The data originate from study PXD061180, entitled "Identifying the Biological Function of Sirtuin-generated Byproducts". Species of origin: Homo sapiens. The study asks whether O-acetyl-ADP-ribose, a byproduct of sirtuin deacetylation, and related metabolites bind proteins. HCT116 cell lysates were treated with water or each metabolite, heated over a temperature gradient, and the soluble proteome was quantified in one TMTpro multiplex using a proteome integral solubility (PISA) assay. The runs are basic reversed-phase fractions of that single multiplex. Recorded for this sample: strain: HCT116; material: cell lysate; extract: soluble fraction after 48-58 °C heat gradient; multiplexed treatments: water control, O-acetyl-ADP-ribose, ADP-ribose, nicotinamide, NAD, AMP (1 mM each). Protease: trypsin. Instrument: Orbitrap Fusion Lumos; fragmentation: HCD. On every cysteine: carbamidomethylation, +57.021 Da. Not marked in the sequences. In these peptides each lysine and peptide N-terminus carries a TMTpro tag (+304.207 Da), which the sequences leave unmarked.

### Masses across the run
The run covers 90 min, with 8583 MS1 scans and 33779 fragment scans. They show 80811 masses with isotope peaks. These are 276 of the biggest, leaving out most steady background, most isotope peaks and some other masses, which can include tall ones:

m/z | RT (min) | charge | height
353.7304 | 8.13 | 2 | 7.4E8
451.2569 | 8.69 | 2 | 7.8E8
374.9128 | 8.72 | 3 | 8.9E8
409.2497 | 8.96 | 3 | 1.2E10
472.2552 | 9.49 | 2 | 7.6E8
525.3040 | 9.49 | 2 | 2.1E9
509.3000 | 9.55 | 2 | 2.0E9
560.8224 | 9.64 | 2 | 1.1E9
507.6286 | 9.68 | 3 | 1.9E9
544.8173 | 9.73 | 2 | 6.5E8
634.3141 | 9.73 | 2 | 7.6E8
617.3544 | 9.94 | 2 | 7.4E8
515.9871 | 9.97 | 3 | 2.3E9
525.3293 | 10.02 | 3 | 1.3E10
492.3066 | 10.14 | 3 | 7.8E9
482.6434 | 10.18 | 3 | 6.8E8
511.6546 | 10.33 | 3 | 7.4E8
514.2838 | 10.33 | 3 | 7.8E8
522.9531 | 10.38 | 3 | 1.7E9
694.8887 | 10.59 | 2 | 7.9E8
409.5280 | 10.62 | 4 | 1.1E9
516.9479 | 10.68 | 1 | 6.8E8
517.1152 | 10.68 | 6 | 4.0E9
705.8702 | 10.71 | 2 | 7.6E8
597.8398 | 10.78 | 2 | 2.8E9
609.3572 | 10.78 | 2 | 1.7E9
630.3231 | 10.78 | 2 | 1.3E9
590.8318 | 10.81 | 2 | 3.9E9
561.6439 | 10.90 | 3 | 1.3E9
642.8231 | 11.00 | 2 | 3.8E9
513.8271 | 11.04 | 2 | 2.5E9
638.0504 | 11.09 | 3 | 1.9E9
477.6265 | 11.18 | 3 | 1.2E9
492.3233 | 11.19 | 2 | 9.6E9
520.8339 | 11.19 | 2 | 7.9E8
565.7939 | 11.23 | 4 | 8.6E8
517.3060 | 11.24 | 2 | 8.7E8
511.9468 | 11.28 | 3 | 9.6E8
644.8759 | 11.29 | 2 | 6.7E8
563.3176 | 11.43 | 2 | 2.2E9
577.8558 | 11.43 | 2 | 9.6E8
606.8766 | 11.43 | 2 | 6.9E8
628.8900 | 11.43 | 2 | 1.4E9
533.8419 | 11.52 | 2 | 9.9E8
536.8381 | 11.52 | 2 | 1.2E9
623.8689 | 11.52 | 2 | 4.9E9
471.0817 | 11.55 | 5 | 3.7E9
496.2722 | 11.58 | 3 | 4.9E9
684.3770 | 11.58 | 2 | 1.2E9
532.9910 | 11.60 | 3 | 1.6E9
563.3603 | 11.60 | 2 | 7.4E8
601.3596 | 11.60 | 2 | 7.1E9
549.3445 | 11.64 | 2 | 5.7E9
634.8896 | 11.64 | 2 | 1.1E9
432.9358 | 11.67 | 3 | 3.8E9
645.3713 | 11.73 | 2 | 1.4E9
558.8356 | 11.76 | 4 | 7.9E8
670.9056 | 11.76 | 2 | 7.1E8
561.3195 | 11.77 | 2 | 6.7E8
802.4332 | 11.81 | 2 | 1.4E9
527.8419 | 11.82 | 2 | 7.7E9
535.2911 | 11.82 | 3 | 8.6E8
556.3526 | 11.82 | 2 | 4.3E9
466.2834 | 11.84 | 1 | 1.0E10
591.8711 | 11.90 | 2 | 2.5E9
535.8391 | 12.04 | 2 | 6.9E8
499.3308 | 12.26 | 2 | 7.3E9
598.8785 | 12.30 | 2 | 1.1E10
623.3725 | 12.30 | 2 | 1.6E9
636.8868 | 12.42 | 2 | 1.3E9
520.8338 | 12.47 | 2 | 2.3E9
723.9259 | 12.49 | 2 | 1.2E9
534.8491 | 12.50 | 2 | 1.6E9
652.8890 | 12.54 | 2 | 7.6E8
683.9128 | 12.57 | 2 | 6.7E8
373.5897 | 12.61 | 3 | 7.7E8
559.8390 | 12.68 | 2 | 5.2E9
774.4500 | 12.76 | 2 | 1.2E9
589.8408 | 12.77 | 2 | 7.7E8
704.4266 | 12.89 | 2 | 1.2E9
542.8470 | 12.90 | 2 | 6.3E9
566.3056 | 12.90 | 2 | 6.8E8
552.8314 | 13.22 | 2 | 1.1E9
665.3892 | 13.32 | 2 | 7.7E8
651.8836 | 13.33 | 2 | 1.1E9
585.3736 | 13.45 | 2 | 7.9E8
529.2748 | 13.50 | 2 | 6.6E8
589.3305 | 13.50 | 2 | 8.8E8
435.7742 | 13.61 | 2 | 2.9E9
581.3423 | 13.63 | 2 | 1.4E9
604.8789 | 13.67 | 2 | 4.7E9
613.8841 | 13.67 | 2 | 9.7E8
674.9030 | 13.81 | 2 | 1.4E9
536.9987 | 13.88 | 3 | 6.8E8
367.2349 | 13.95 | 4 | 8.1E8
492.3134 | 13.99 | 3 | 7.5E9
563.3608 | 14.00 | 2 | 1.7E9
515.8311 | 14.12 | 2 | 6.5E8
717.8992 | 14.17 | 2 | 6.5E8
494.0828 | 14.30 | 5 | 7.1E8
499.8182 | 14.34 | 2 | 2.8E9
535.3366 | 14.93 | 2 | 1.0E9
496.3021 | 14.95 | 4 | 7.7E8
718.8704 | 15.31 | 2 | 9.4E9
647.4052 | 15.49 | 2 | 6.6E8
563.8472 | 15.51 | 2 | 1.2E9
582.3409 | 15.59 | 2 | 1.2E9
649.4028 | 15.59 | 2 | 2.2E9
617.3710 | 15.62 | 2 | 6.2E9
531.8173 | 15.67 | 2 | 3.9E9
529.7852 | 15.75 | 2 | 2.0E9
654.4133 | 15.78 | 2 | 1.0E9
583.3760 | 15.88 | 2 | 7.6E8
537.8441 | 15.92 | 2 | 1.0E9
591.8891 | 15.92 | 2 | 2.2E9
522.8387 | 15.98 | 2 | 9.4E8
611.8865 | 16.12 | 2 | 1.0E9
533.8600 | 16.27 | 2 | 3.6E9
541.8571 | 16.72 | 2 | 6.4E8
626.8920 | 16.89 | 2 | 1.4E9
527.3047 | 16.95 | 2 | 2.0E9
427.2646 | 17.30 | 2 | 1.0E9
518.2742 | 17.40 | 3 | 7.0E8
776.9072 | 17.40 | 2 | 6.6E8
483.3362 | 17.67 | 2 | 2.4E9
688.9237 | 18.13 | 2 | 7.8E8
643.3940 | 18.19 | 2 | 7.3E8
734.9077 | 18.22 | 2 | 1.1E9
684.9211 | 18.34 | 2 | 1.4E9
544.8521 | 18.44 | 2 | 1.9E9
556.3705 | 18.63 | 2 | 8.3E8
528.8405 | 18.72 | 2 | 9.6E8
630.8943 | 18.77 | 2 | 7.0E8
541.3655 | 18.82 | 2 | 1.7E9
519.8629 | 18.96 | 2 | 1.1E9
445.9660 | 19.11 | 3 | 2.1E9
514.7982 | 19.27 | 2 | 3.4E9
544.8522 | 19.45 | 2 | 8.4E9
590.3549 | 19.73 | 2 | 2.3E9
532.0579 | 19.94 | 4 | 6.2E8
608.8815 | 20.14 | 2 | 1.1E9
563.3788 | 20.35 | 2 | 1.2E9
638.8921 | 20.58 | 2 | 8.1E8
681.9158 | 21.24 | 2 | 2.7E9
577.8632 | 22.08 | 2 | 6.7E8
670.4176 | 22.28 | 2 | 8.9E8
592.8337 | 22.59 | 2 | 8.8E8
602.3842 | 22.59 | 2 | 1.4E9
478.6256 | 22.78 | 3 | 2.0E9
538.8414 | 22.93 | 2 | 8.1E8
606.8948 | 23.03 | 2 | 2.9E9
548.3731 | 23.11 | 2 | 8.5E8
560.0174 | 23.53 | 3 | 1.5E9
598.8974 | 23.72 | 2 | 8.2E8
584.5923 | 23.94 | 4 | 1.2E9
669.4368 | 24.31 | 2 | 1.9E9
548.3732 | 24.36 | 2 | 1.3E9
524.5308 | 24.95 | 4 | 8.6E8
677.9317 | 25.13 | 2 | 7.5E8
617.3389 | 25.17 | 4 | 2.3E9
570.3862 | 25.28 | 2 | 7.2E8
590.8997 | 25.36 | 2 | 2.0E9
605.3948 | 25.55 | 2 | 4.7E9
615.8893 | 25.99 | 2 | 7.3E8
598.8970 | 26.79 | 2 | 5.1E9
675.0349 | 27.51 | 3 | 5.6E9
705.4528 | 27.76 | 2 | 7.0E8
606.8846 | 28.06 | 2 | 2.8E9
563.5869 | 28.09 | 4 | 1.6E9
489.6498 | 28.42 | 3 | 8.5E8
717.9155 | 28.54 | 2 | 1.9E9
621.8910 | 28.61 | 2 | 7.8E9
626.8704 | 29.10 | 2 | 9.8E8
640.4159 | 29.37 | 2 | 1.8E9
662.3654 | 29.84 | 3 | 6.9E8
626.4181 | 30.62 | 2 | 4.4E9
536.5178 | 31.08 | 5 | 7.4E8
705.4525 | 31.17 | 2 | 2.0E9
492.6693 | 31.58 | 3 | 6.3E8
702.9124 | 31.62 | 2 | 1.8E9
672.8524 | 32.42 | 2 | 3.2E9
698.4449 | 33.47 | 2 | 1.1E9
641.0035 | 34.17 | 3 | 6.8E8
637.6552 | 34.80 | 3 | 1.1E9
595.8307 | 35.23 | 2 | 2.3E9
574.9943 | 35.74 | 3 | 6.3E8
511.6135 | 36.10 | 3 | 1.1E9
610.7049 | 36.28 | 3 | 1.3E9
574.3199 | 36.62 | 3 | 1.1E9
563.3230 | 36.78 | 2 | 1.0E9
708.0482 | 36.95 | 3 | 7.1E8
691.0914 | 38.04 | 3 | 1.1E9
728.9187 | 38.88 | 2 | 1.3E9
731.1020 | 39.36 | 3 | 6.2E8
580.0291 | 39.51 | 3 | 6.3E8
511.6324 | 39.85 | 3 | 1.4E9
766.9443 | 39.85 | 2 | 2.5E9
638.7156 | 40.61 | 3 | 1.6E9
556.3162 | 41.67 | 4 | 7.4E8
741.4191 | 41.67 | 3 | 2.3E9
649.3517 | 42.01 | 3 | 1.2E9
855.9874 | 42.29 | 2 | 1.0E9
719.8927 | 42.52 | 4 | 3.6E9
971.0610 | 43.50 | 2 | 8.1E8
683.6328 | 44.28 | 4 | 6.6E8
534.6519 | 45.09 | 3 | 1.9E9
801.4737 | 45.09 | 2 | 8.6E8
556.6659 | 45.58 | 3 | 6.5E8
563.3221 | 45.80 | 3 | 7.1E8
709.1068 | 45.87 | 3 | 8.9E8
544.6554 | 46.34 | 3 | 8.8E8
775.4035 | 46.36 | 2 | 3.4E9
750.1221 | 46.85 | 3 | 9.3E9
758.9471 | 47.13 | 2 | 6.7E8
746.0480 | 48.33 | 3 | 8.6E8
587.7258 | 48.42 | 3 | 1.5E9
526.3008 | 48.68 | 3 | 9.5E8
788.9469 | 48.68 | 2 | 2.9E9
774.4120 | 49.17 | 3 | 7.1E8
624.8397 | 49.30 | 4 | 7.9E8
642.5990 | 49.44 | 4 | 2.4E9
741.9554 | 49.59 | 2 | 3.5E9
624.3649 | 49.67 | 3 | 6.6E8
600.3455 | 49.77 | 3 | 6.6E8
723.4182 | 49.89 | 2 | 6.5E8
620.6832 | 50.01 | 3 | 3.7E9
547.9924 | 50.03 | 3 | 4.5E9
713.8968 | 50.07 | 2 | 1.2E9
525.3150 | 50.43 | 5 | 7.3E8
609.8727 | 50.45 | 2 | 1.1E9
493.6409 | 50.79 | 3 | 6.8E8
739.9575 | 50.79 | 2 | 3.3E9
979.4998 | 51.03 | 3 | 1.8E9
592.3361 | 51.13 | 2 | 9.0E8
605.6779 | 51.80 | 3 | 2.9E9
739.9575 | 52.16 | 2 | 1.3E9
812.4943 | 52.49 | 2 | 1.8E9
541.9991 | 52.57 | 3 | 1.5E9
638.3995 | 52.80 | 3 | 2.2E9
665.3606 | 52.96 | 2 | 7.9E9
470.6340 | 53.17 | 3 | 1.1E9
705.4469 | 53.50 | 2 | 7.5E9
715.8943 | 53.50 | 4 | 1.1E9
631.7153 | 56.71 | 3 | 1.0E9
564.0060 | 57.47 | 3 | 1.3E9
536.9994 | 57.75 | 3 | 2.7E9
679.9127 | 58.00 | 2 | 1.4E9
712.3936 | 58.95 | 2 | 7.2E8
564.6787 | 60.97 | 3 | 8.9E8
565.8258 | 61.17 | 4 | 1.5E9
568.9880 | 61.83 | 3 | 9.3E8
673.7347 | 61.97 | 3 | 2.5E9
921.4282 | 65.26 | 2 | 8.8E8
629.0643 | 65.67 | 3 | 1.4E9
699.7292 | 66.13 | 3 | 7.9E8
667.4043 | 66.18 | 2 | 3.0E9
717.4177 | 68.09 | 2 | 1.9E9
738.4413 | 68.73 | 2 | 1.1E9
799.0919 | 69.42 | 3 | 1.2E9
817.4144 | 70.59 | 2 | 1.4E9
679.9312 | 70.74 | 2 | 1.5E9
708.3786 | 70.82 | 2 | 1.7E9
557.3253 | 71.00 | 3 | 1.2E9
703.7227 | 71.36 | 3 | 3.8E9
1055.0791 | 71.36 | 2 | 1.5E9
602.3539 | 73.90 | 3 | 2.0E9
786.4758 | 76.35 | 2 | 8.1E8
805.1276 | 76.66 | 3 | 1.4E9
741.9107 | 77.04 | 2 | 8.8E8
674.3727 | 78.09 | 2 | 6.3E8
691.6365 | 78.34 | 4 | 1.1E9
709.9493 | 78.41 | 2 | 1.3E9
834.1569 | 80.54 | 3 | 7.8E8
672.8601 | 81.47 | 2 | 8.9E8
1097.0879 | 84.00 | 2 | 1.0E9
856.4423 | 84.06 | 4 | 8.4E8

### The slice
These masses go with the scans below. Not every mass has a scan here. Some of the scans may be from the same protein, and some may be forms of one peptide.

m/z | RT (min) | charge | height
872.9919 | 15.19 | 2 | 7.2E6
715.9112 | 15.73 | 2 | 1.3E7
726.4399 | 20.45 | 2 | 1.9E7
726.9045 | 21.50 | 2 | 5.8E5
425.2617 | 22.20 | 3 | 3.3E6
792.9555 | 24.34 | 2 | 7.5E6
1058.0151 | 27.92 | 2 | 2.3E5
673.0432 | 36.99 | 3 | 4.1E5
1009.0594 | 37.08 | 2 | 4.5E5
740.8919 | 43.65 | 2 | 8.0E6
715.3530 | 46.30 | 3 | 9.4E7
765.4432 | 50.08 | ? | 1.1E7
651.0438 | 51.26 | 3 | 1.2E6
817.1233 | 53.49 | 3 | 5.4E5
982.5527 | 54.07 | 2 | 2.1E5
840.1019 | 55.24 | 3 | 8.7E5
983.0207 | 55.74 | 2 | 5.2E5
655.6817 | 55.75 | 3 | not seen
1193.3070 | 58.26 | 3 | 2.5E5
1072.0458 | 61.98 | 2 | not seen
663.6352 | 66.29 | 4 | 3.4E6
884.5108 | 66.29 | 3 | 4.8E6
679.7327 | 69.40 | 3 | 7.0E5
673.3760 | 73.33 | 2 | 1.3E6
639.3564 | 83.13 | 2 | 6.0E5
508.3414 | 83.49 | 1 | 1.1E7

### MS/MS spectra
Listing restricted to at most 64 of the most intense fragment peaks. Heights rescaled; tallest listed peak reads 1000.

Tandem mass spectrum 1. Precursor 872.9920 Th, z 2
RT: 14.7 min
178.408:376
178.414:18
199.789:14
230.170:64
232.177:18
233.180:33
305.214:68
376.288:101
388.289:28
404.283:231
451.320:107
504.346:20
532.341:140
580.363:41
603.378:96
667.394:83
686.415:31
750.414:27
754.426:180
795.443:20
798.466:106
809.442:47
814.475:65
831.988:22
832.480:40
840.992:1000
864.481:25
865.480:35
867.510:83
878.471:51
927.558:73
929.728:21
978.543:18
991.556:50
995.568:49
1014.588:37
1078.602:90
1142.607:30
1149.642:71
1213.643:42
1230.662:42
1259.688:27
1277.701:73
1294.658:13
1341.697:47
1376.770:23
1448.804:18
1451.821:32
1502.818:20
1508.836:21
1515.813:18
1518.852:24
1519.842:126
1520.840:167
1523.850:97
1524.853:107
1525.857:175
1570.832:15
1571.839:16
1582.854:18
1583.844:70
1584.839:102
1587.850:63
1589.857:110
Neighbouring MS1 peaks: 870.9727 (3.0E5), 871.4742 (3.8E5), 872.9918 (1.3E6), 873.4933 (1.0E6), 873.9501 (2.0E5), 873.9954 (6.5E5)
Candidate: VQAM[Oxidation]QISSEK
Estimated confidence: very strong
Source protein: Protein CDV3 homolog (CDV3, Q9UKY7)
Fragment matches: 451.320: y1, 580.363: y2, 667.394: y3, 754.426: y4, 867.510: y5, 995.568: y6, 1142.607: y7, 1213.643: y8, 1341.697: y9, 404.283: b1, 532.341: b2, 603.378: b3, 750.414: b4, 878.471: b5, 991.556: b6, 1294.658: b9, 978.543: y6-NH3, 1078.602: y7-CH4SO, 1149.642: y8-CH4SO, 1277.701: y9-CH4SO, 686.415: b4-CH4SO, 814.475: b5-CH4SO, 927.558: b6-CH4SO, 1014.588: b7-CH4SO, 1230.662: b9-CH4SO, 376.288: a1, 504.346: a2, 840.992: precursor-CH4SO 2+, 864.481: precursor-NH3 2+, 305.214: whole tag

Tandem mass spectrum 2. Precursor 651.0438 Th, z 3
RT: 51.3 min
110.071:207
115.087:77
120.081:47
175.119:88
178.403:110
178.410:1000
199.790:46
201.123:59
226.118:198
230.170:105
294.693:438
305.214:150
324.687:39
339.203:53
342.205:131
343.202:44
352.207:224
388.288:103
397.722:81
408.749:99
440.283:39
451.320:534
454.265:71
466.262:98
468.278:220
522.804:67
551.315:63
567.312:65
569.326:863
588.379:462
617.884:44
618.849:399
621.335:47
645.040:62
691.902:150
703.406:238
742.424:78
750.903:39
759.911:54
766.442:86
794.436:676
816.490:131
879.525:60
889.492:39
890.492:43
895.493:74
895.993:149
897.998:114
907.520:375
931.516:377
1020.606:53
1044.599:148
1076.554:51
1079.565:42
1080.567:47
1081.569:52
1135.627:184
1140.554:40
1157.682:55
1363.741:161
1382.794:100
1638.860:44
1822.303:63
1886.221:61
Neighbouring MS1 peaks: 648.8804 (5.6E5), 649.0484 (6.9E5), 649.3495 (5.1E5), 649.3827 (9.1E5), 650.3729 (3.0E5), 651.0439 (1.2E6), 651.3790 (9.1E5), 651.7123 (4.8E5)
Candidate: YTPQLIDLDHK
Estimated confidence: very strong
Source protein: Intraflagellar transport protein 46 homolog (IFT46, Q9NQC8)
Fragment matches: 451.320: y1, 588.379: y2, 294.693: y2 2+, 703.406: y3, 352.207: y3 2+, 816.490: y4, 408.749: y4 2+, 931.516: y5, 466.262: y5 2+, 1044.599: y6, 522.804: y6 2+, 1157.682: y7, 1382.794: y9, 691.902: y9 2+, 742.424: y10 2+, 468.278: b1, 569.326: b2, 794.436: b4, 907.520: b5, 1020.606: b6, 1135.627: b7, 1363.741: b9, 750.903: b10 2+, 343.202: y3-H2O 2+, 551.315: b2-H2O, 890.492: b5-NH3, 440.283: a1, 766.442: a4, 879.525: a5, 645.040: precursor-H2O 3+, 226.118: int. PQ, 339.203: int. PQL, 342.205: int. LID, 567.312: int. PQLID, 110.071: imm. H, 305.214: whole tag

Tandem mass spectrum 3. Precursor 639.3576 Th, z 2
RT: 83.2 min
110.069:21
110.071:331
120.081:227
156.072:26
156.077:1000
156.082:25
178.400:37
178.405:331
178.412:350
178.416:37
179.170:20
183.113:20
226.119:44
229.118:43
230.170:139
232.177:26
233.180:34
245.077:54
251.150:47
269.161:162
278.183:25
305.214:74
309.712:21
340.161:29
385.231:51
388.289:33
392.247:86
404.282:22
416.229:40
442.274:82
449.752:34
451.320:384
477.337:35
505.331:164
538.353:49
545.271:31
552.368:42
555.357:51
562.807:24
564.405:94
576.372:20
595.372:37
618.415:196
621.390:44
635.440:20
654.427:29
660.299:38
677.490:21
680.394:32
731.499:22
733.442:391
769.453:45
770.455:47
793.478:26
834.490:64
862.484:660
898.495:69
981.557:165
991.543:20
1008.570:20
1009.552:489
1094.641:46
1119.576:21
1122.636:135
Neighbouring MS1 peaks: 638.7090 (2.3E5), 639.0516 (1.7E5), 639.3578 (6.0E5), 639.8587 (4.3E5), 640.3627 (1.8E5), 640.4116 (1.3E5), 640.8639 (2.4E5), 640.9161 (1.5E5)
Candidate: SIIDEFLH
Estimated confidence: very strong
Source protein: Eukaryotic translation initiation factor 4 gamma 3 (EIF4G3, O43432)
Fragment matches: 156.077: y1, 269.161: y2, 416.229: y3, 545.271: y4, 660.299: y5, 392.247: b1, 505.331: b2, 618.415: b3, 733.442: b4, 862.484: b5, 1009.552: b6, 1122.636: b7, 251.150: y2-H2O, 991.543: b6-H2O, 477.337: a2, 834.490: a5, 981.557: a6, 1094.641: a7, 229.118: int. ID, 245.077: int. DE, 110.071: imm. H, 120.081: imm. F, 305.214: whole tag

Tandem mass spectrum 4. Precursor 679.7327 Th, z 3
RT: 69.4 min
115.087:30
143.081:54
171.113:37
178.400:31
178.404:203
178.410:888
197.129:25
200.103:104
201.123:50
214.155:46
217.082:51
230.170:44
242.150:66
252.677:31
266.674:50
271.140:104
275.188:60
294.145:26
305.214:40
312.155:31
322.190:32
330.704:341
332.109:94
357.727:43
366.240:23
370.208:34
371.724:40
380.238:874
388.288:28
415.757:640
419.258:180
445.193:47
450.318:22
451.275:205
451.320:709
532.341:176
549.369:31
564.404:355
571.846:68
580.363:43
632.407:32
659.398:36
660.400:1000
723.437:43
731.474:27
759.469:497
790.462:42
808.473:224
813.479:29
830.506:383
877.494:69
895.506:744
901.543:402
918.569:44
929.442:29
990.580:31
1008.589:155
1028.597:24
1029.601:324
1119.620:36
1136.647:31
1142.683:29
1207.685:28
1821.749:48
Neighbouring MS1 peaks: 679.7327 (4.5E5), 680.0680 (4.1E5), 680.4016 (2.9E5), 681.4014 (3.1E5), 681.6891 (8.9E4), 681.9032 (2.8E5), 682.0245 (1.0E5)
Candidate: NLQVAAQISEDLK
Estimated confidence: very strong
Source protein: Exocyst complex component 3 (EXOC3, O60645)
Fragment matches: 451.320: y1, 564.404: y2, 808.473: y4, 895.506: y5, 1008.589: y6, 1136.647: y7, 1207.685: y8, 419.258: b1, 532.341: b2, 660.400: b3, 759.469: b4, 830.506: b5, 901.543: b6, 1029.601: b7, 1142.683: b8, 790.462: y4-H2O, 877.494: y5-H2O, 990.580: y6-H2O, 1119.620: y7-NH3, 813.479: b5-NH3, 632.407: a3, 731.474: a4, 115.087: int. AA-CO, 143.081: int. AA, 171.113: int. VA, 200.103: int. AQ, 201.123: int. IS, 214.155: int. LQ-CO, 217.082: int. SE, 242.150: int. LQ, 271.140: int. AAQ, 332.109: int. SED, 370.208: int. QVAA, 445.193: int. ISED, 305.214: whole tag

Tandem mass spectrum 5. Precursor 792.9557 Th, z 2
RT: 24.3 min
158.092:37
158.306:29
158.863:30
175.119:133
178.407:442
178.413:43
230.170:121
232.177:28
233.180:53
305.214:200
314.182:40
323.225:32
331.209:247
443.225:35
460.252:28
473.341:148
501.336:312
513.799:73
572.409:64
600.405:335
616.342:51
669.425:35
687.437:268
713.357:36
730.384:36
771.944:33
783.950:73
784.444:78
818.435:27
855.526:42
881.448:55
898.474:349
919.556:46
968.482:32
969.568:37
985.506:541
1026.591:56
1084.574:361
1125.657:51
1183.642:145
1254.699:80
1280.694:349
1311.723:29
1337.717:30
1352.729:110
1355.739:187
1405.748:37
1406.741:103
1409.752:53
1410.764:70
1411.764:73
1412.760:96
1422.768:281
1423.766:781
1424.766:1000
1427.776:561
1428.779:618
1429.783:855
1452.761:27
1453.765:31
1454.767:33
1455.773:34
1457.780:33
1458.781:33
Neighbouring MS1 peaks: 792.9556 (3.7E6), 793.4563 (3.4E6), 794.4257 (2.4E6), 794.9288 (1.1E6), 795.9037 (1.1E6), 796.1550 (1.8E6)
Candidate: PVVSPANGVEGVR
Estimated confidence: very strong
Source protein: RING finger protein 214 (RNF214, Q8ND24)
Fragment matches: 175.119: y1, 331.209: y3, 460.252: y4, 616.342: y6, 730.384: y7, 898.474: y9, 985.506: y10, 1084.574: y11, 1183.642: y12, 501.336: b2, 600.405: b3, 687.437: b4, 855.526: b6, 969.568: b7, 1026.591: b8, 1125.657: b9, 1254.699: b10, 1311.723: b11, 158.092: y1-NH3, 314.182: y3-NH3, 443.225: y4-NH3, 713.357: y7-NH3, 881.448: y9-NH3, 968.482: y10-NH3, 669.425: b4-H2O, 473.341: a2, 572.409: a3, 783.950: precursor-H2O 2+, 784.444: precursor-NH3 2+, 305.214: whole tag

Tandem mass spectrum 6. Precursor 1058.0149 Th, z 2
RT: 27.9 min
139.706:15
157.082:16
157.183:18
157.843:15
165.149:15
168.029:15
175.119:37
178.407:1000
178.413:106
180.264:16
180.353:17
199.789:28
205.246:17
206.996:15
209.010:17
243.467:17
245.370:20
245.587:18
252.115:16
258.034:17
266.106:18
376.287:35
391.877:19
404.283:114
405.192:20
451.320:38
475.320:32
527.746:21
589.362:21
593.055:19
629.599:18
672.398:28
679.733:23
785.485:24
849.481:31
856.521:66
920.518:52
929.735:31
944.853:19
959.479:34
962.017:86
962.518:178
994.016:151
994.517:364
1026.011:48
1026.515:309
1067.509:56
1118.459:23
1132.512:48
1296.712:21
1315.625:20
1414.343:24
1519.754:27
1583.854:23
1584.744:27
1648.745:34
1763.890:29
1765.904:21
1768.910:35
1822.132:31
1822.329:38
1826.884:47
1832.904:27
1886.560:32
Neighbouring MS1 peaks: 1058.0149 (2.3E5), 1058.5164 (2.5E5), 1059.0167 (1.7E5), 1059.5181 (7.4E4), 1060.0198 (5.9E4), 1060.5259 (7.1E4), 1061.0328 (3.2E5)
Candidate: no confident match

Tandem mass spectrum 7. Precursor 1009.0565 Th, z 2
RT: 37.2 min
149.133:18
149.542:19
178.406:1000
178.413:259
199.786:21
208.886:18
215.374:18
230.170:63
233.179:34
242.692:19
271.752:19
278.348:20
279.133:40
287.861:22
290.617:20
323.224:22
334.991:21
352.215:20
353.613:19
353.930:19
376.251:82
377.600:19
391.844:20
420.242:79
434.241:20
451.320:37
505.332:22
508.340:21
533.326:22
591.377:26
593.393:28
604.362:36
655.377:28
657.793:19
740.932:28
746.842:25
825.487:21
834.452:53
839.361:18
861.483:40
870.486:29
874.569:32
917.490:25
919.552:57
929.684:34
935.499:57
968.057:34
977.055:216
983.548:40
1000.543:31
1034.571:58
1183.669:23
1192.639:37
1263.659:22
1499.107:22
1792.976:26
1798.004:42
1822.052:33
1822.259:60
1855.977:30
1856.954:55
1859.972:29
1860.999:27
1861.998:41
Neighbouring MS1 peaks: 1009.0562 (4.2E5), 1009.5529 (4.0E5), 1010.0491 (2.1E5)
Candidate: DIATETVGTGIM[Oxidation]GK
Estimated confidence: very strong
Source protein: Inositol polyphosphate 5-phosphatase OCRL (OCRL, Q01968)
Fragment matches: 451.320: y1, 508.340: y2, 655.377: y3, 825.487: y5, 983.548: y7, 1183.669: y9, 420.242: b1, 533.326: b2, 604.362: b3, 834.452: b5, 935.499: b6, 1034.571: b7, 1192.639: b9, 591.377: y3-CH4SO, 919.552: y7-CH4SO, 917.490: b6-H2O, 505.332: a2, 977.055: precursor-CH4SO 2+, 1000.543: precursor-NH3 2+

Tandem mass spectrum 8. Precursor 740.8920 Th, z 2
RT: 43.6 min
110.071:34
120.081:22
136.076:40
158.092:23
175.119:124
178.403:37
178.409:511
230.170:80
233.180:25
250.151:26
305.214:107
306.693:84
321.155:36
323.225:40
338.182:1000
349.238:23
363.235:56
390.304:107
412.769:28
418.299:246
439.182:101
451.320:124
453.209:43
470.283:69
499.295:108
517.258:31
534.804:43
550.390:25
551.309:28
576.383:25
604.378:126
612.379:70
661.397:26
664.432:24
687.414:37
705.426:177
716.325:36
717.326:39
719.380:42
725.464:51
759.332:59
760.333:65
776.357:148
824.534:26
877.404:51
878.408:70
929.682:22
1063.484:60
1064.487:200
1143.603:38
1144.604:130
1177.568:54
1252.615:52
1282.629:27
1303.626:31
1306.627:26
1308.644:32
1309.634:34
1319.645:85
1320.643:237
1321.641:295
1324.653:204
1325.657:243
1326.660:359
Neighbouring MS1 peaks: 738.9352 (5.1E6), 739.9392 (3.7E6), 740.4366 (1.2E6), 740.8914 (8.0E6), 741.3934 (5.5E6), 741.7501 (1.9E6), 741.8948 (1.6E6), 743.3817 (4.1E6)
Candidate: LWTPPEDYR
Estimated confidence: very strong
Source protein: Large ribosomal subunit protein uL13m (MRPL13, Q9BYD1)
Fragment matches: 175.119: y1, 338.182: y2, 453.209: y3, 776.357: y6, 877.404: y7, 1063.484: y8, 418.299: b1, 604.378: b2, 705.426: b3, 1143.603: b7, 158.092: y1-NH3, 321.155: y2-NH3, 759.332: y6-NH3, 687.414: b3-H2O, 390.304: a1, 576.383: a2, 439.182: int. PPED, 136.076: imm. Y, 305.214: whole tag

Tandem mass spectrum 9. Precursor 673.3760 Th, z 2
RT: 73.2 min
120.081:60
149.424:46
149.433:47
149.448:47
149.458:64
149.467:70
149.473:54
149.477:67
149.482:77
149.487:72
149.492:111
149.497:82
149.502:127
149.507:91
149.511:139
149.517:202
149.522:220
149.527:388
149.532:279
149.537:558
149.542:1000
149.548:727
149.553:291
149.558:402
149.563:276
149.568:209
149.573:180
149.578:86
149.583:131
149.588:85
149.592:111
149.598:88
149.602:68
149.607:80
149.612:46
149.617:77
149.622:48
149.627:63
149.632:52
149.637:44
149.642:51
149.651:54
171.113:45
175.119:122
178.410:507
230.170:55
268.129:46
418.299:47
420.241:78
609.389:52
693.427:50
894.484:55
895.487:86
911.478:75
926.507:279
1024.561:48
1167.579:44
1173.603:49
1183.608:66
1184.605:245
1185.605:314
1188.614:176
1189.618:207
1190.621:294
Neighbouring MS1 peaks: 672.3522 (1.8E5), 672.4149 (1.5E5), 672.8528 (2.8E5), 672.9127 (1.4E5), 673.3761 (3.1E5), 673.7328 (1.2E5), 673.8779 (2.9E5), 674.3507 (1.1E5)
Candidate: DLFSSGLFR
Estimated confidence: weak
Source protein: Multiple epidermal growth factor-like domains protein 8 (MEGF8, Q7Z7M0), if the peptide is right
Fragment matches: 175.119: y1, 926.507: y8, 420.241: b1, 911.478: b6, 1024.561: b7, 120.081: imm. F

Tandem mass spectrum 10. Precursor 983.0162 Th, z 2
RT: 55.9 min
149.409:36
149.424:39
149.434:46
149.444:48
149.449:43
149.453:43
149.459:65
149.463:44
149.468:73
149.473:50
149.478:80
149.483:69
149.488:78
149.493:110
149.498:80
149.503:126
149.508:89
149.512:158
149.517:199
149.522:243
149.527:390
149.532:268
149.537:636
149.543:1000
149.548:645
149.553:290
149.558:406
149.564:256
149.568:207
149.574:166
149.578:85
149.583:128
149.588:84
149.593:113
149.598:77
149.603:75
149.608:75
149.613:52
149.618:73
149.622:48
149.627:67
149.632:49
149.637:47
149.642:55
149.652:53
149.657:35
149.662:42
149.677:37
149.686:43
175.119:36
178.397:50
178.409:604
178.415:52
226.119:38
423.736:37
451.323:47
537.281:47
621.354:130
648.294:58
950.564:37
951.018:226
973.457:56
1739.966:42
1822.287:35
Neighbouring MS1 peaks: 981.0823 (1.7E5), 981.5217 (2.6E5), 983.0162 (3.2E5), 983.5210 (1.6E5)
Candidate: SLLQM[Oxidation]VPLDEGASER
Estimated confidence: very weak
Source protein: Inositol polyphosphate 5-phosphatase OCRL (OCRL, Q01968), if the peptide is right
Fragment matches: 175.119: y1, 648.294: y6, 973.457: y9, 951.018: precursor-CH4SO 2+

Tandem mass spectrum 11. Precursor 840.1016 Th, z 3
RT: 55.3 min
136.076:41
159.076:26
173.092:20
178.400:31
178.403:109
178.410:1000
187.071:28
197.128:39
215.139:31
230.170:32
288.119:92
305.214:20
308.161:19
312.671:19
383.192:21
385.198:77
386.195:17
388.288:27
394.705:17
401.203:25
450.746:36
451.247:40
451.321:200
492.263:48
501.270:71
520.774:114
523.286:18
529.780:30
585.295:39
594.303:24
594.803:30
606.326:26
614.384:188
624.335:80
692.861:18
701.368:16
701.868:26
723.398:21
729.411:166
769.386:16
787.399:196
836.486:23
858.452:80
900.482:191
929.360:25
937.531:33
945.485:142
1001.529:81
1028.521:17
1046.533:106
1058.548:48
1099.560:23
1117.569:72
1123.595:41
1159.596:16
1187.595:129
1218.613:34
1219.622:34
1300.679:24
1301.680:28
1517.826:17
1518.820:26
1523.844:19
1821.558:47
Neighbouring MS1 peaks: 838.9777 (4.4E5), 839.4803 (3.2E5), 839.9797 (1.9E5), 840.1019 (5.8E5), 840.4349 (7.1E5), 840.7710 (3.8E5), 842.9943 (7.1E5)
Candidate: M[Oxidation]ATYLTGELTATSEDYK
Estimated confidence: very strong
Source protein: Biogenesis of lysosome-related organelles complex 1 subunit 2 (BLOC1S2, Q6QNY1)
Fragment matches: 451.321: y1, 614.384: y2, 729.411: y3, 858.452: y4, 945.485: y5, 1046.533: y6, 1117.569: y7, 1218.613: y8, 523.286: b2, 624.335: b3, 787.399: b4, 900.482: b5, 1001.529: b6, 1058.548: b7, 1187.595: b8, 1300.679: b9, 1028.521: y6-H2O, 1099.560: y7-H2O, 606.326: b3-H2O, 723.398: b4-CH4SO, 769.386: b4-H2O, 836.486: b5-CH4SO, 937.531: b6-CH4SO, 1123.595: b8-CH4SO, 1159.596: a8, 159.076: int. TG, 173.092: int. AT, 187.071: int. GE, 197.128: int. LT-H2O, 215.139: int. LT, 288.119: int. TGE, 401.203: int. LTGE, 136.076: imm. Y, 305.214: whole tag, 1219.622: y8 M+1, 1301.680: b9 M+1

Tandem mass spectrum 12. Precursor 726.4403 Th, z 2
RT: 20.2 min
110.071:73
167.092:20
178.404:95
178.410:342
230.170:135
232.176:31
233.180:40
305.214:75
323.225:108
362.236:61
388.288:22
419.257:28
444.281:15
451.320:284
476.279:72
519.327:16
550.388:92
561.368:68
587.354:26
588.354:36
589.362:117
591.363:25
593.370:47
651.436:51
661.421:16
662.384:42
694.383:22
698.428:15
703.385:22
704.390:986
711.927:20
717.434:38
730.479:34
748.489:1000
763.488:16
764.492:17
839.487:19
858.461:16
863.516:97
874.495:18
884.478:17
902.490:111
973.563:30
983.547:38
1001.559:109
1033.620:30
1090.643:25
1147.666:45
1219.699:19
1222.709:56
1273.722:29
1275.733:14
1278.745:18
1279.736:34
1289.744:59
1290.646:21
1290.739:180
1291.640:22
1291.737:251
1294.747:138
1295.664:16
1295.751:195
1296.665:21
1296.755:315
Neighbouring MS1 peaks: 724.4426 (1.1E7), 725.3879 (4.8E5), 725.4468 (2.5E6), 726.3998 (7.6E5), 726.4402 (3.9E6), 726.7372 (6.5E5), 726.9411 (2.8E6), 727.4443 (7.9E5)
Candidate: GGGIDPTVK
Estimated confidence: very strong
Source protein: Gem-associated protein 5 (GEMIN5, Q8TEQ6)
Fragment matches: 451.320: y1, 550.388: y2, 651.436: y3, 748.489: y4, 863.516: y5, 1033.620: y7, 1090.643: y8, 362.236: b1, 419.257: b2, 476.279: b3, 589.362: b4, 704.390: b5, 902.490: b7, 1001.559: b8, 730.479: y4-H2O, 884.478: b7-H2O, 983.547: b8-H2O, 561.368: a4, 874.495: a7, 973.563: a8, 717.434: precursor-H2O 2+, 305.214: whole tag

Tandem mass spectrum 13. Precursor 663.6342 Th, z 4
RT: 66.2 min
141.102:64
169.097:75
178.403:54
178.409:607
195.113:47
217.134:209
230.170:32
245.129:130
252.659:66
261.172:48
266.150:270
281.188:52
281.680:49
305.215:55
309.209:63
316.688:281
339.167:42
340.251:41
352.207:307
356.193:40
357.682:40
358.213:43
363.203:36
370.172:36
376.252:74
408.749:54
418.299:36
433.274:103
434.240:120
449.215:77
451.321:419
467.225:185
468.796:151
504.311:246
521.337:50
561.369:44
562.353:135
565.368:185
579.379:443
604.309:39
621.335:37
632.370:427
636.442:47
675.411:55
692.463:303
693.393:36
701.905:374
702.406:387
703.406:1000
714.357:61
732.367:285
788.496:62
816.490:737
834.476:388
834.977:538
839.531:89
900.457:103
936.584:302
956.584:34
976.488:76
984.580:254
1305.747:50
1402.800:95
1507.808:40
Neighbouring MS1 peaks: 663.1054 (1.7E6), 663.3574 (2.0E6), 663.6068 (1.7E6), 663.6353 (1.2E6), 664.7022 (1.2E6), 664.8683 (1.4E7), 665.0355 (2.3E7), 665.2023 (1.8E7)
Candidate: AGAQALPAPPAPPGSQPFLQK
Estimated confidence: very strong
Source protein: WAS/WASL-interacting protein family member 3 (WIPF3, A6NGB9)
Fragment matches: 451.321: y1, 579.379: y2, 692.463: y3, 839.531: y4, 936.584: y5, 468.796: y5 2+, 1305.747: y9, 1402.800: y10, 701.905: y10 2+, 834.476: y13 2+, 376.252: b1, 433.274: b2, 504.311: b3, 632.370: b4, 703.406: b5, 816.490: b6, 984.580: b8, 561.369: y2-H2O, 562.353: y2-NH3, 281.680: y2-NH3 2+, 693.393: y10-NH3 2+, 675.411: a5, 788.496: a6, 956.584: a8, 141.102: int. PA-CO, 169.097: int. PA, 195.113: int. PP, 217.134: int. PF-CO, 245.129: int. PF, 266.150: int. PAP, 339.167: int. PPGS, 358.213: int. PFL, 363.203: int. PAPP, 370.172: int. PGSQ, 434.240: int. PAPPA, 467.225: int. PPGSQ, 305.215: whole tag, 702.406: y10 2+ M+1, 834.977: y13 2+ M+1

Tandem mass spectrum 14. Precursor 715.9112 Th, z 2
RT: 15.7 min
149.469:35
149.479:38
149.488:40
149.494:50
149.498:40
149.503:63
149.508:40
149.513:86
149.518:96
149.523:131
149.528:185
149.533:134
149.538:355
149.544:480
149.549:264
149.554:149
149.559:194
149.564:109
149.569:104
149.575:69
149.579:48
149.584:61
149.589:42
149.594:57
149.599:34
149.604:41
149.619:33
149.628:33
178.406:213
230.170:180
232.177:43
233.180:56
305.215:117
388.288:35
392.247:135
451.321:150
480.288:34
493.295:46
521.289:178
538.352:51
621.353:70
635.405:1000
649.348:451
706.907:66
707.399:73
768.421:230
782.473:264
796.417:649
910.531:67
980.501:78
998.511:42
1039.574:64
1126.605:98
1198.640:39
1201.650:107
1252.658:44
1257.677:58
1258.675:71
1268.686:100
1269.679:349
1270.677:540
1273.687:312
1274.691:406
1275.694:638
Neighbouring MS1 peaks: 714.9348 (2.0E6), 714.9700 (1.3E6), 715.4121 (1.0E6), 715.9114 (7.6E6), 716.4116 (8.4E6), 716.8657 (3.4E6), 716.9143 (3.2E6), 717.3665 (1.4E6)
Candidate: SEQFPSK
Estimated confidence: very strong
Source protein: Programmed cell death protein 2 (PDCD2, Q16342)
Fragment matches: 451.321: y1, 538.352: y2, 635.405: y3, 782.473: y4, 910.531: y5, 1039.574: y6, 392.247: b1, 521.289: b2, 649.348: b3, 796.417: b4, 980.501: b6, 493.295: a2, 621.353: a3, 768.421: a4, 706.907: precursor-H2O 2+, 707.399: precursor-NH3 2+, 305.215: whole tag

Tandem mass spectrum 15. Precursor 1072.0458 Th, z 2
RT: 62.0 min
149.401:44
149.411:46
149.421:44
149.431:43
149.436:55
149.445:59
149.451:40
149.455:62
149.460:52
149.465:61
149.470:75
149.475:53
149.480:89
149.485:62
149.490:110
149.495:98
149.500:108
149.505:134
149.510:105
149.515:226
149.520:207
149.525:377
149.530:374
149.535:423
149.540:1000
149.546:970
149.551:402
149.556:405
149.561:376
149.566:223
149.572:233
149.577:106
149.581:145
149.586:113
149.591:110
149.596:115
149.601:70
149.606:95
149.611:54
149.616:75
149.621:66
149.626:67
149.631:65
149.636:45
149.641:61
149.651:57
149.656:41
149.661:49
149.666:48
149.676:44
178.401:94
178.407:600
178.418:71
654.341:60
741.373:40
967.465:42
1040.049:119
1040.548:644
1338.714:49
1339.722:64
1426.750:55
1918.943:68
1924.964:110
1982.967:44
Candidate: GYESPEIALNCGIM[Oxidation]LR
Estimated confidence: weak
Source protein: Calcium-binding protein 39 (CAB39, Q9Y376), if the peptide is right
Fragment matches: 654.341: b3, 741.373: b4, 967.465: b6, 1338.714: y12-CH4SO, 1040.049: precursor-CH4SO 2+, 1339.722: y12-CH4SO M+1

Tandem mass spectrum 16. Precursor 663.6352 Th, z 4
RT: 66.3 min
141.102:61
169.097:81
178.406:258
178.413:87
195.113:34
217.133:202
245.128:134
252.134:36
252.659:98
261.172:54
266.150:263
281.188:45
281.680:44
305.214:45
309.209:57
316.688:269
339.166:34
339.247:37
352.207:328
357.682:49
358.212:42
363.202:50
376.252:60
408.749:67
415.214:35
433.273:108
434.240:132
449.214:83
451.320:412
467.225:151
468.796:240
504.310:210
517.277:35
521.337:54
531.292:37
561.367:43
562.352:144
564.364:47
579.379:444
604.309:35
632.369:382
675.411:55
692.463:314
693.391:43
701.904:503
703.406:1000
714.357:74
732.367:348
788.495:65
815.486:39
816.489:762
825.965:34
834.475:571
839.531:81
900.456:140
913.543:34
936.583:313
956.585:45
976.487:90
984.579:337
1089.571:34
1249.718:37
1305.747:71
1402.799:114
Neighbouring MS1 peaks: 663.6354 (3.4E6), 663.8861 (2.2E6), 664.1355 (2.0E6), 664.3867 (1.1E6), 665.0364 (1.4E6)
The same precursor as scan 13 and at about the same time. The peaks in common include scan 13's y3, y4, y5, y5 2+, y9, y10, y10 2+ and y13 2+.
Candidate: AGAQALPAPPAPPGSQPFLQK
Estimated confidence: very strong
Source protein: WAS/WASL-interacting protein family member 3 (WIPF3, A6NGB9)
Fragment matches: 451.320: y1, 579.379: y2, 692.463: y3, 839.531: y4, 936.583: y5, 468.796: y5 2+, 1305.747: y9, 1402.799: y10, 701.904: y10 2+, 834.475: y13 2+, 376.252: b1, 433.273: b2, 504.310: b3, 632.369: b4, 703.406: b5, 816.489: b6, 913.543: b7, 984.579: b8, 1249.718: b11, 561.367: y2-H2O, 562.352: y2-NH3, 281.680: y2-NH3 2+, 693.391: y10-NH3 2+, 825.965: y13-NH3 2+, 675.411: a5, 788.495: a6, 956.585: a8, 141.102: int. PA-CO, 169.097: int. PA, 195.113: int. PP, 217.133: int. PF-CO, 245.128: int. PF, 252.134: int. PPG, 266.150: int. PAP, 339.166: int. PPGS, 358.212: int. PFL, 363.202: int. PAPP, 434.240: int. PAPPA, 467.225: int. PPGSQ, 517.277: int. PPAPPG, 531.292: int. PAPPAP, 305.214: whole tag

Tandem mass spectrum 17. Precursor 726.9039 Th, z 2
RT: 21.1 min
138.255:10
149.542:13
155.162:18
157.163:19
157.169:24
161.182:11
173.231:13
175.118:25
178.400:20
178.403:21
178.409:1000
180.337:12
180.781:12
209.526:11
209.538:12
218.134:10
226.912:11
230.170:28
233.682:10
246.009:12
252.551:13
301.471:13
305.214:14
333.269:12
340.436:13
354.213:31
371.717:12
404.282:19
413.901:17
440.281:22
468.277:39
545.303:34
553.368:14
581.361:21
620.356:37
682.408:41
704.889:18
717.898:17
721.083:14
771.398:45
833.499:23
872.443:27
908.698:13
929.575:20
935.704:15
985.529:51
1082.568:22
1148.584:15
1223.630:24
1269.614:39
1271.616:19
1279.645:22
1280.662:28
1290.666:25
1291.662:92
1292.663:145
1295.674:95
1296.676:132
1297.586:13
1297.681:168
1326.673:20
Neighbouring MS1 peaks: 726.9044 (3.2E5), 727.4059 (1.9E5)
Candidate: YITPESSPVR
Estimated confidence: strong
Source protein: TBC1 domain family member 16 (TBC1D16, Q8TBP0)
Fragment matches: 175.118: y1, 545.303: y5, 771.398: y7, 872.443: y8, 985.529: y9, 468.277: b1, 581.361: b2, 682.408: b3, 1082.568: b7, 354.213: y3-NH3, 440.281: a1, 553.368: a2, 717.898: precursor-H2O 2+, 305.214: whole tag

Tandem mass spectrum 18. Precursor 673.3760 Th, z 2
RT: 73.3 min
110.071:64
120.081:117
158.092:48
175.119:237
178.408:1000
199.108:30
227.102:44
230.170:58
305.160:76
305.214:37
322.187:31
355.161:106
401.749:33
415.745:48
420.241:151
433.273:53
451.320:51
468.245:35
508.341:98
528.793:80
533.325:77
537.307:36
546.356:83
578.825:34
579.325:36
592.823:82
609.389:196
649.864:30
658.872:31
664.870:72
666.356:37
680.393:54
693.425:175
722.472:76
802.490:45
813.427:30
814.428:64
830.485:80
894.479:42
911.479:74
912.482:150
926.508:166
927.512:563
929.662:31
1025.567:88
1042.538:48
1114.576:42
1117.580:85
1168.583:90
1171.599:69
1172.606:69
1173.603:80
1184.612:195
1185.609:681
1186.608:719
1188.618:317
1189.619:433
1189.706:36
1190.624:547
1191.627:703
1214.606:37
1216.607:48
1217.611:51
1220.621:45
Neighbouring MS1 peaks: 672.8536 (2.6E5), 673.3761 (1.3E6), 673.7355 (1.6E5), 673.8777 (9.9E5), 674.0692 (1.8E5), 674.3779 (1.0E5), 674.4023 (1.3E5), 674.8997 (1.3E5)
Candidate: DLFSSGLFR
Estimated confidence: strong
Source protein: Multiple epidermal growth factor-like domains protein 8 (MEGF8, Q7Z7M0)
Fragment matches: 175.119: y1, 322.187: y2, 579.325: y5, 666.356: y6, 813.427: y7, 926.508: y8, 420.241: b1, 533.325: b2, 680.393: b3, 911.479: b6, 158.092: y1-NH3, 305.160: y2-NH3, 120.081: imm. F, 305.214: whole tag

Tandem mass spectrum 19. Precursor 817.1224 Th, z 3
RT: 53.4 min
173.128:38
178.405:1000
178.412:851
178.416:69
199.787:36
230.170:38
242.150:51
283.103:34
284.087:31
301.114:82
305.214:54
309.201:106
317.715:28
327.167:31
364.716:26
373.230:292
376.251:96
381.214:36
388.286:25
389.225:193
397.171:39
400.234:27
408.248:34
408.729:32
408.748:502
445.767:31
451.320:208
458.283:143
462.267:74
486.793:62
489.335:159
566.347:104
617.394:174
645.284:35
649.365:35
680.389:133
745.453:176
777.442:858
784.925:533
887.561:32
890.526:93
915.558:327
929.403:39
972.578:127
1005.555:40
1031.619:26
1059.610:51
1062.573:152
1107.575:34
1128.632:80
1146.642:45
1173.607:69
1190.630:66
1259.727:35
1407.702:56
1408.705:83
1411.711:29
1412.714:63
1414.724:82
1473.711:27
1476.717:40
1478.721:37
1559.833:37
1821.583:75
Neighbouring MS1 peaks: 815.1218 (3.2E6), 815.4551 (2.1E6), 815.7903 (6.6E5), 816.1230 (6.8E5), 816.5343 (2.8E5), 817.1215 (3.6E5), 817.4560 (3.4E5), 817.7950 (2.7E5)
Candidate: AIQQAVGSSLQGDLPNDK
Estimated confidence: very strong
Source protein: Splicing factor, arginine/serine-rich 19 (SCAF1, Q9H7N4)
Fragment matches: 451.320: y1, 566.347: y2, 680.389: y3, 777.442: y4, 389.225: y4 2+, 890.526: y5, 445.767: y5 2+, 1005.555: y6, 1062.573: y7, 1190.630: y8, 376.251: b1, 489.335: b2, 617.394: b3, 745.453: b4, 915.558: b6, 972.578: b7, 1059.610: b8, 1146.642: b9, 1259.727: b10, 1559.833: b13, 1173.607: y8-NH3, 1128.632: b9-H2O, 887.561: a6, 1031.619: a8, 301.114: int. QGD, 305.214: whole tag

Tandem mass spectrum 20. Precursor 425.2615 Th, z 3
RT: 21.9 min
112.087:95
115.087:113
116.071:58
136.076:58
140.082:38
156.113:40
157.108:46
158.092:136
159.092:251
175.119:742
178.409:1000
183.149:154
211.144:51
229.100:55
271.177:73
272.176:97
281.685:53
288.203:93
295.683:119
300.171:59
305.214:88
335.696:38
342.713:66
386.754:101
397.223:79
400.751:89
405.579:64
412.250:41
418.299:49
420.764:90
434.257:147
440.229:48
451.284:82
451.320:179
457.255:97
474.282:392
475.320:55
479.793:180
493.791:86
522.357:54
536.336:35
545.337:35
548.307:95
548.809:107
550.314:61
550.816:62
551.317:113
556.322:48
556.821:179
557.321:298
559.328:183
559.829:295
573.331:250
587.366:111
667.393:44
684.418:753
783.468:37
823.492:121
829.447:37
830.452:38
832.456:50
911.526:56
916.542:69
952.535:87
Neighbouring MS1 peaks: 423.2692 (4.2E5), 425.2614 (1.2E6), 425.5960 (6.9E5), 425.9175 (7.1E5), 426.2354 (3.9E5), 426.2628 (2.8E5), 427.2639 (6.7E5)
Candidate: ERPIWLR
Estimated confidence: very strong
Source protein: General transcription factor IIE subunit 1 (GTF2E1, P29083)
Fragment matches: 175.119: y1, 288.203: y2, 474.282: y3, 587.366: y4, 684.418: y5, 342.713: y5 2+, 420.764: y6 2+, 434.257: b1, 295.683: b2 2+, 400.751: b4 2+, 493.791: b5 2+, 157.108: y1-H2O, 158.092: y1-NH3, 271.177: y2-NH3, 457.255: y3-NH3, 667.393: y5-NH3, 823.492: y6-NH3, 412.250: y6-NH3 2+, 573.331: b2-NH3, 335.696: b3-NH3 2+, 783.468: b4-NH3, 183.149: int. PI-CO, 211.144: int. PI, 272.176: int. IW-CO, 300.171: int. IW, 397.223: int. PIW, 112.087: imm. R-NH3, 159.092: imm. W, 305.214: whole tag

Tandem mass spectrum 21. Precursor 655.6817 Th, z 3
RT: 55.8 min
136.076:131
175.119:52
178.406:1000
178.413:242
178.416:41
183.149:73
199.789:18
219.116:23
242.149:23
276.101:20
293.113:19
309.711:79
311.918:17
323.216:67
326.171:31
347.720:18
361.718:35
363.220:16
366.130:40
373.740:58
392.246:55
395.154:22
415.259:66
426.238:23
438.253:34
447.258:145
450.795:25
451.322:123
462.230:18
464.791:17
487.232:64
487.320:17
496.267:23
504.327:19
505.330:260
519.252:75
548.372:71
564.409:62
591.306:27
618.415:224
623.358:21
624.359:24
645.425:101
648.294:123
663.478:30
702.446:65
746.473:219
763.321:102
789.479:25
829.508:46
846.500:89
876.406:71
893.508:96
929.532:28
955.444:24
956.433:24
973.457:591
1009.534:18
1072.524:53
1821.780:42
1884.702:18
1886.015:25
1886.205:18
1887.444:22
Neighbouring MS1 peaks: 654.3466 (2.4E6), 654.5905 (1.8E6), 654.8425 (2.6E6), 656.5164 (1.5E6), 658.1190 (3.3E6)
Candidate: SLLQM[Oxidation]VPLDEGASER
Estimated confidence: very strong
Source protein: Inositol polyphosphate 5-phosphatase OCRL (OCRL, Q01968)
Fragment matches: 175.119: y1, 462.230: y4, 519.252: y5, 648.294: y6, 763.321: y7, 876.406: y8, 973.457: y9, 487.232: y9 2+, 1072.524: y10, 392.246: b1, 505.330: b2, 618.415: b3, 746.473: b4, 893.508: b5, 955.444: y9-H2O, 956.433: y9-NH3, 487.320: b2-H2O, 829.508: b5-CH4SO, 326.171: int. PLD

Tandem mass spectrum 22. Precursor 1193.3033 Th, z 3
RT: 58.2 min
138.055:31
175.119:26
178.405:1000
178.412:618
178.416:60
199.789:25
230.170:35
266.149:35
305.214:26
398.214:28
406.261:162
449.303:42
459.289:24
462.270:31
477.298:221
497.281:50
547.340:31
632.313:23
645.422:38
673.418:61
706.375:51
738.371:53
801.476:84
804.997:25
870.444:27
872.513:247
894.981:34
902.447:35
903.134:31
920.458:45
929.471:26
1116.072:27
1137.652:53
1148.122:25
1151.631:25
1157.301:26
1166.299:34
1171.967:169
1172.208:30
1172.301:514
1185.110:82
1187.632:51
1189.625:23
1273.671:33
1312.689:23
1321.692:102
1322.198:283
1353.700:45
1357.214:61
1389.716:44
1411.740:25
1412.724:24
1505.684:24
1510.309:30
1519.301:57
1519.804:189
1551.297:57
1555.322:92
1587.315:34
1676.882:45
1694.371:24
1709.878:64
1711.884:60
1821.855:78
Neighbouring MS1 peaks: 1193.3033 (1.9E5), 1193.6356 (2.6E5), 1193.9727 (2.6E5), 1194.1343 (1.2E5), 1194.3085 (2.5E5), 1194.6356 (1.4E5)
Candidate: TAPVQAPPAPVIVTETPEPAM[Oxidation]TSGVYRPPGAR
Estimated confidence: very weak
Source protein: Protein CDV3 homolog (CDV3, Q9UKY7), if the peptide is right
Fragment matches: 175.119: y1, 497.281: y5, 738.371: y14 2+, 1353.700: y26 2+, 1551.297: y30 2+, 406.261: b1, 477.298: b2, 673.418: b4, 801.476: b5, 872.513: b6, 1137.652: b9, 1411.740: y14-CH4SO, 706.375: y14-CH4SO 2+, 1321.692: y26-CH4SO 2+, 1519.301: y30-CH4SO 2+, 459.289: b2-H2O, 449.303: a2, 645.422: a4, 1171.967: precursor-CH4SO 3+, 1187.632: precursor-NH3 3+, 266.149: int. APP, 462.270: int. PPAPV, 305.214: whole tag, 1172.301: precursor-CH4SO 3+ M+1, 1322.198: y26-CH4SO 2+ M+1, 1519.804: y30-CH4SO 2+ M+1

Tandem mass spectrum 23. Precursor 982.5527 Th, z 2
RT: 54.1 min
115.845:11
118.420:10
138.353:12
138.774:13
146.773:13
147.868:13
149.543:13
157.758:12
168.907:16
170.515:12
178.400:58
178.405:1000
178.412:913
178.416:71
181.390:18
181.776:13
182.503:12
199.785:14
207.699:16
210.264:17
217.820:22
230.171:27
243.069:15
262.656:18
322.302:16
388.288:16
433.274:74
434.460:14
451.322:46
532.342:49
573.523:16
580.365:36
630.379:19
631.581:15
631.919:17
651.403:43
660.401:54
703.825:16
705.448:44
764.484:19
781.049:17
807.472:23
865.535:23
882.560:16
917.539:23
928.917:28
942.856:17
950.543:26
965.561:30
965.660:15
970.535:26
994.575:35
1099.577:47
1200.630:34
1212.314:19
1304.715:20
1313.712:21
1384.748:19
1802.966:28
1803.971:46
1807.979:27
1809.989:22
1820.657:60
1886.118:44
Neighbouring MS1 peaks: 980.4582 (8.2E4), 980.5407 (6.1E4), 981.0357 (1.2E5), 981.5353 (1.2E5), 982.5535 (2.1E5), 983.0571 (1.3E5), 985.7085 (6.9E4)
Candidate: QVQFYETIAEK
Estimated confidence: very strong
Source protein: Sorting nexin-9 (SNX9, Q9Y5X1)
Fragment matches: 451.322: y1, 580.365: y2, 651.403: y3, 764.484: y4, 865.535: y5, 994.575: y6, 1304.715: y8, 433.274: b1, 532.342: b2, 660.401: b3, 807.472: b4, 970.535: b5, 1099.577: b6, 1200.630: b7, 1313.712: b8, 1384.748: b9

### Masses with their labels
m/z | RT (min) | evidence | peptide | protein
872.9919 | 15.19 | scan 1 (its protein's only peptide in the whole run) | VQAM[Oxidation]QISSEK | CDV3 (rests on one peptide)
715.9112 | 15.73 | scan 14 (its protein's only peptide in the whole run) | SEQFPSK | PDCD2 (rests on one peptide)
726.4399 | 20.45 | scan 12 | GGGIDPTVK | GEMIN5
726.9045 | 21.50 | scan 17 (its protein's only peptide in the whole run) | YITPESSPVR | TBC1D16 (rests on one peptide)
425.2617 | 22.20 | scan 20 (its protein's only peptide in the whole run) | ERPIWLR | GTF2E1 (rests on one peptide)
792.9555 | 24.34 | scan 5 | PVVSPANGVEGVR | RNF214
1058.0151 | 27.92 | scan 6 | unassigned | -
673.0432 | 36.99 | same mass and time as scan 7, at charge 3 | DIATETVGTGIM[Oxidation]GK | OCRL
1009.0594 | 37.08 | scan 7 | DIATETVGTGIM[Oxidation]GK | OCRL
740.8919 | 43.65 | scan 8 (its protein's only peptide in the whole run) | LWTPPEDYR | MRPL13 (rests on one peptide)
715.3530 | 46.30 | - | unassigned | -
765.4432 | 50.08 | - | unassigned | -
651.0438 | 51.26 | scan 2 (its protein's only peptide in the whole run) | YTPQLIDLDHK | IFT46 (rests on one peptide)
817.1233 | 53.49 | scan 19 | AIQQAVGSSLQGDLPNDK | SCAF1
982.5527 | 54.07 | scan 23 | QVQFYETIAEK | SNX9
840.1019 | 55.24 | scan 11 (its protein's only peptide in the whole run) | M[Oxidation]ATYLTGELTATSEDYK | BLOC1S2 (rests on one peptide)
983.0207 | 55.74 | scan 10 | SLLQM[Oxidation]VPLDEGASER (only a guess) | OCRL, if the peptide is right
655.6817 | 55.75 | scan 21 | SLLQM[Oxidation]VPLDEGASER | OCRL
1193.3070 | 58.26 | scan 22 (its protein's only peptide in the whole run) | TAPVQAPPAPVIVTETPEPAM[Oxidation]TSGVYRPPGAR (only a guess) | CDV3, if the peptide is right (rests on one peptide)
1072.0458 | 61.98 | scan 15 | GYESPEIALNCGIM[Oxidation]LR (uncertain) | CAB39, if the peptide is right
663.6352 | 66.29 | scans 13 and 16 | AGAQALPAPPAPPGSQPFLQK | WIPF3
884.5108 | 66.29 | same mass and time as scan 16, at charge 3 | AGAQALPAPPAPPGSQPFLQK | WIPF3
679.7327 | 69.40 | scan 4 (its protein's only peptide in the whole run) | NLQVAAQISEDLK | EXOC3 (rests on one peptide)
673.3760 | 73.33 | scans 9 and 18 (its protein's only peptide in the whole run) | DLFSSGLFR | MEGF8 (rests on one peptide)
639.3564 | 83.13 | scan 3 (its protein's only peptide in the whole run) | SIIDEFLH | EIF4G3 (rests on one peptide)
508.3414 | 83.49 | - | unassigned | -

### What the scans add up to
- Scans 7 and 21: 2 peptides of Inositol polyphosphate 5-phosphatase OCRL (OCRL, Q01968). These scans cover residues 338-351 and 716-730 of its 901 residues. Scan 10 may belong here too.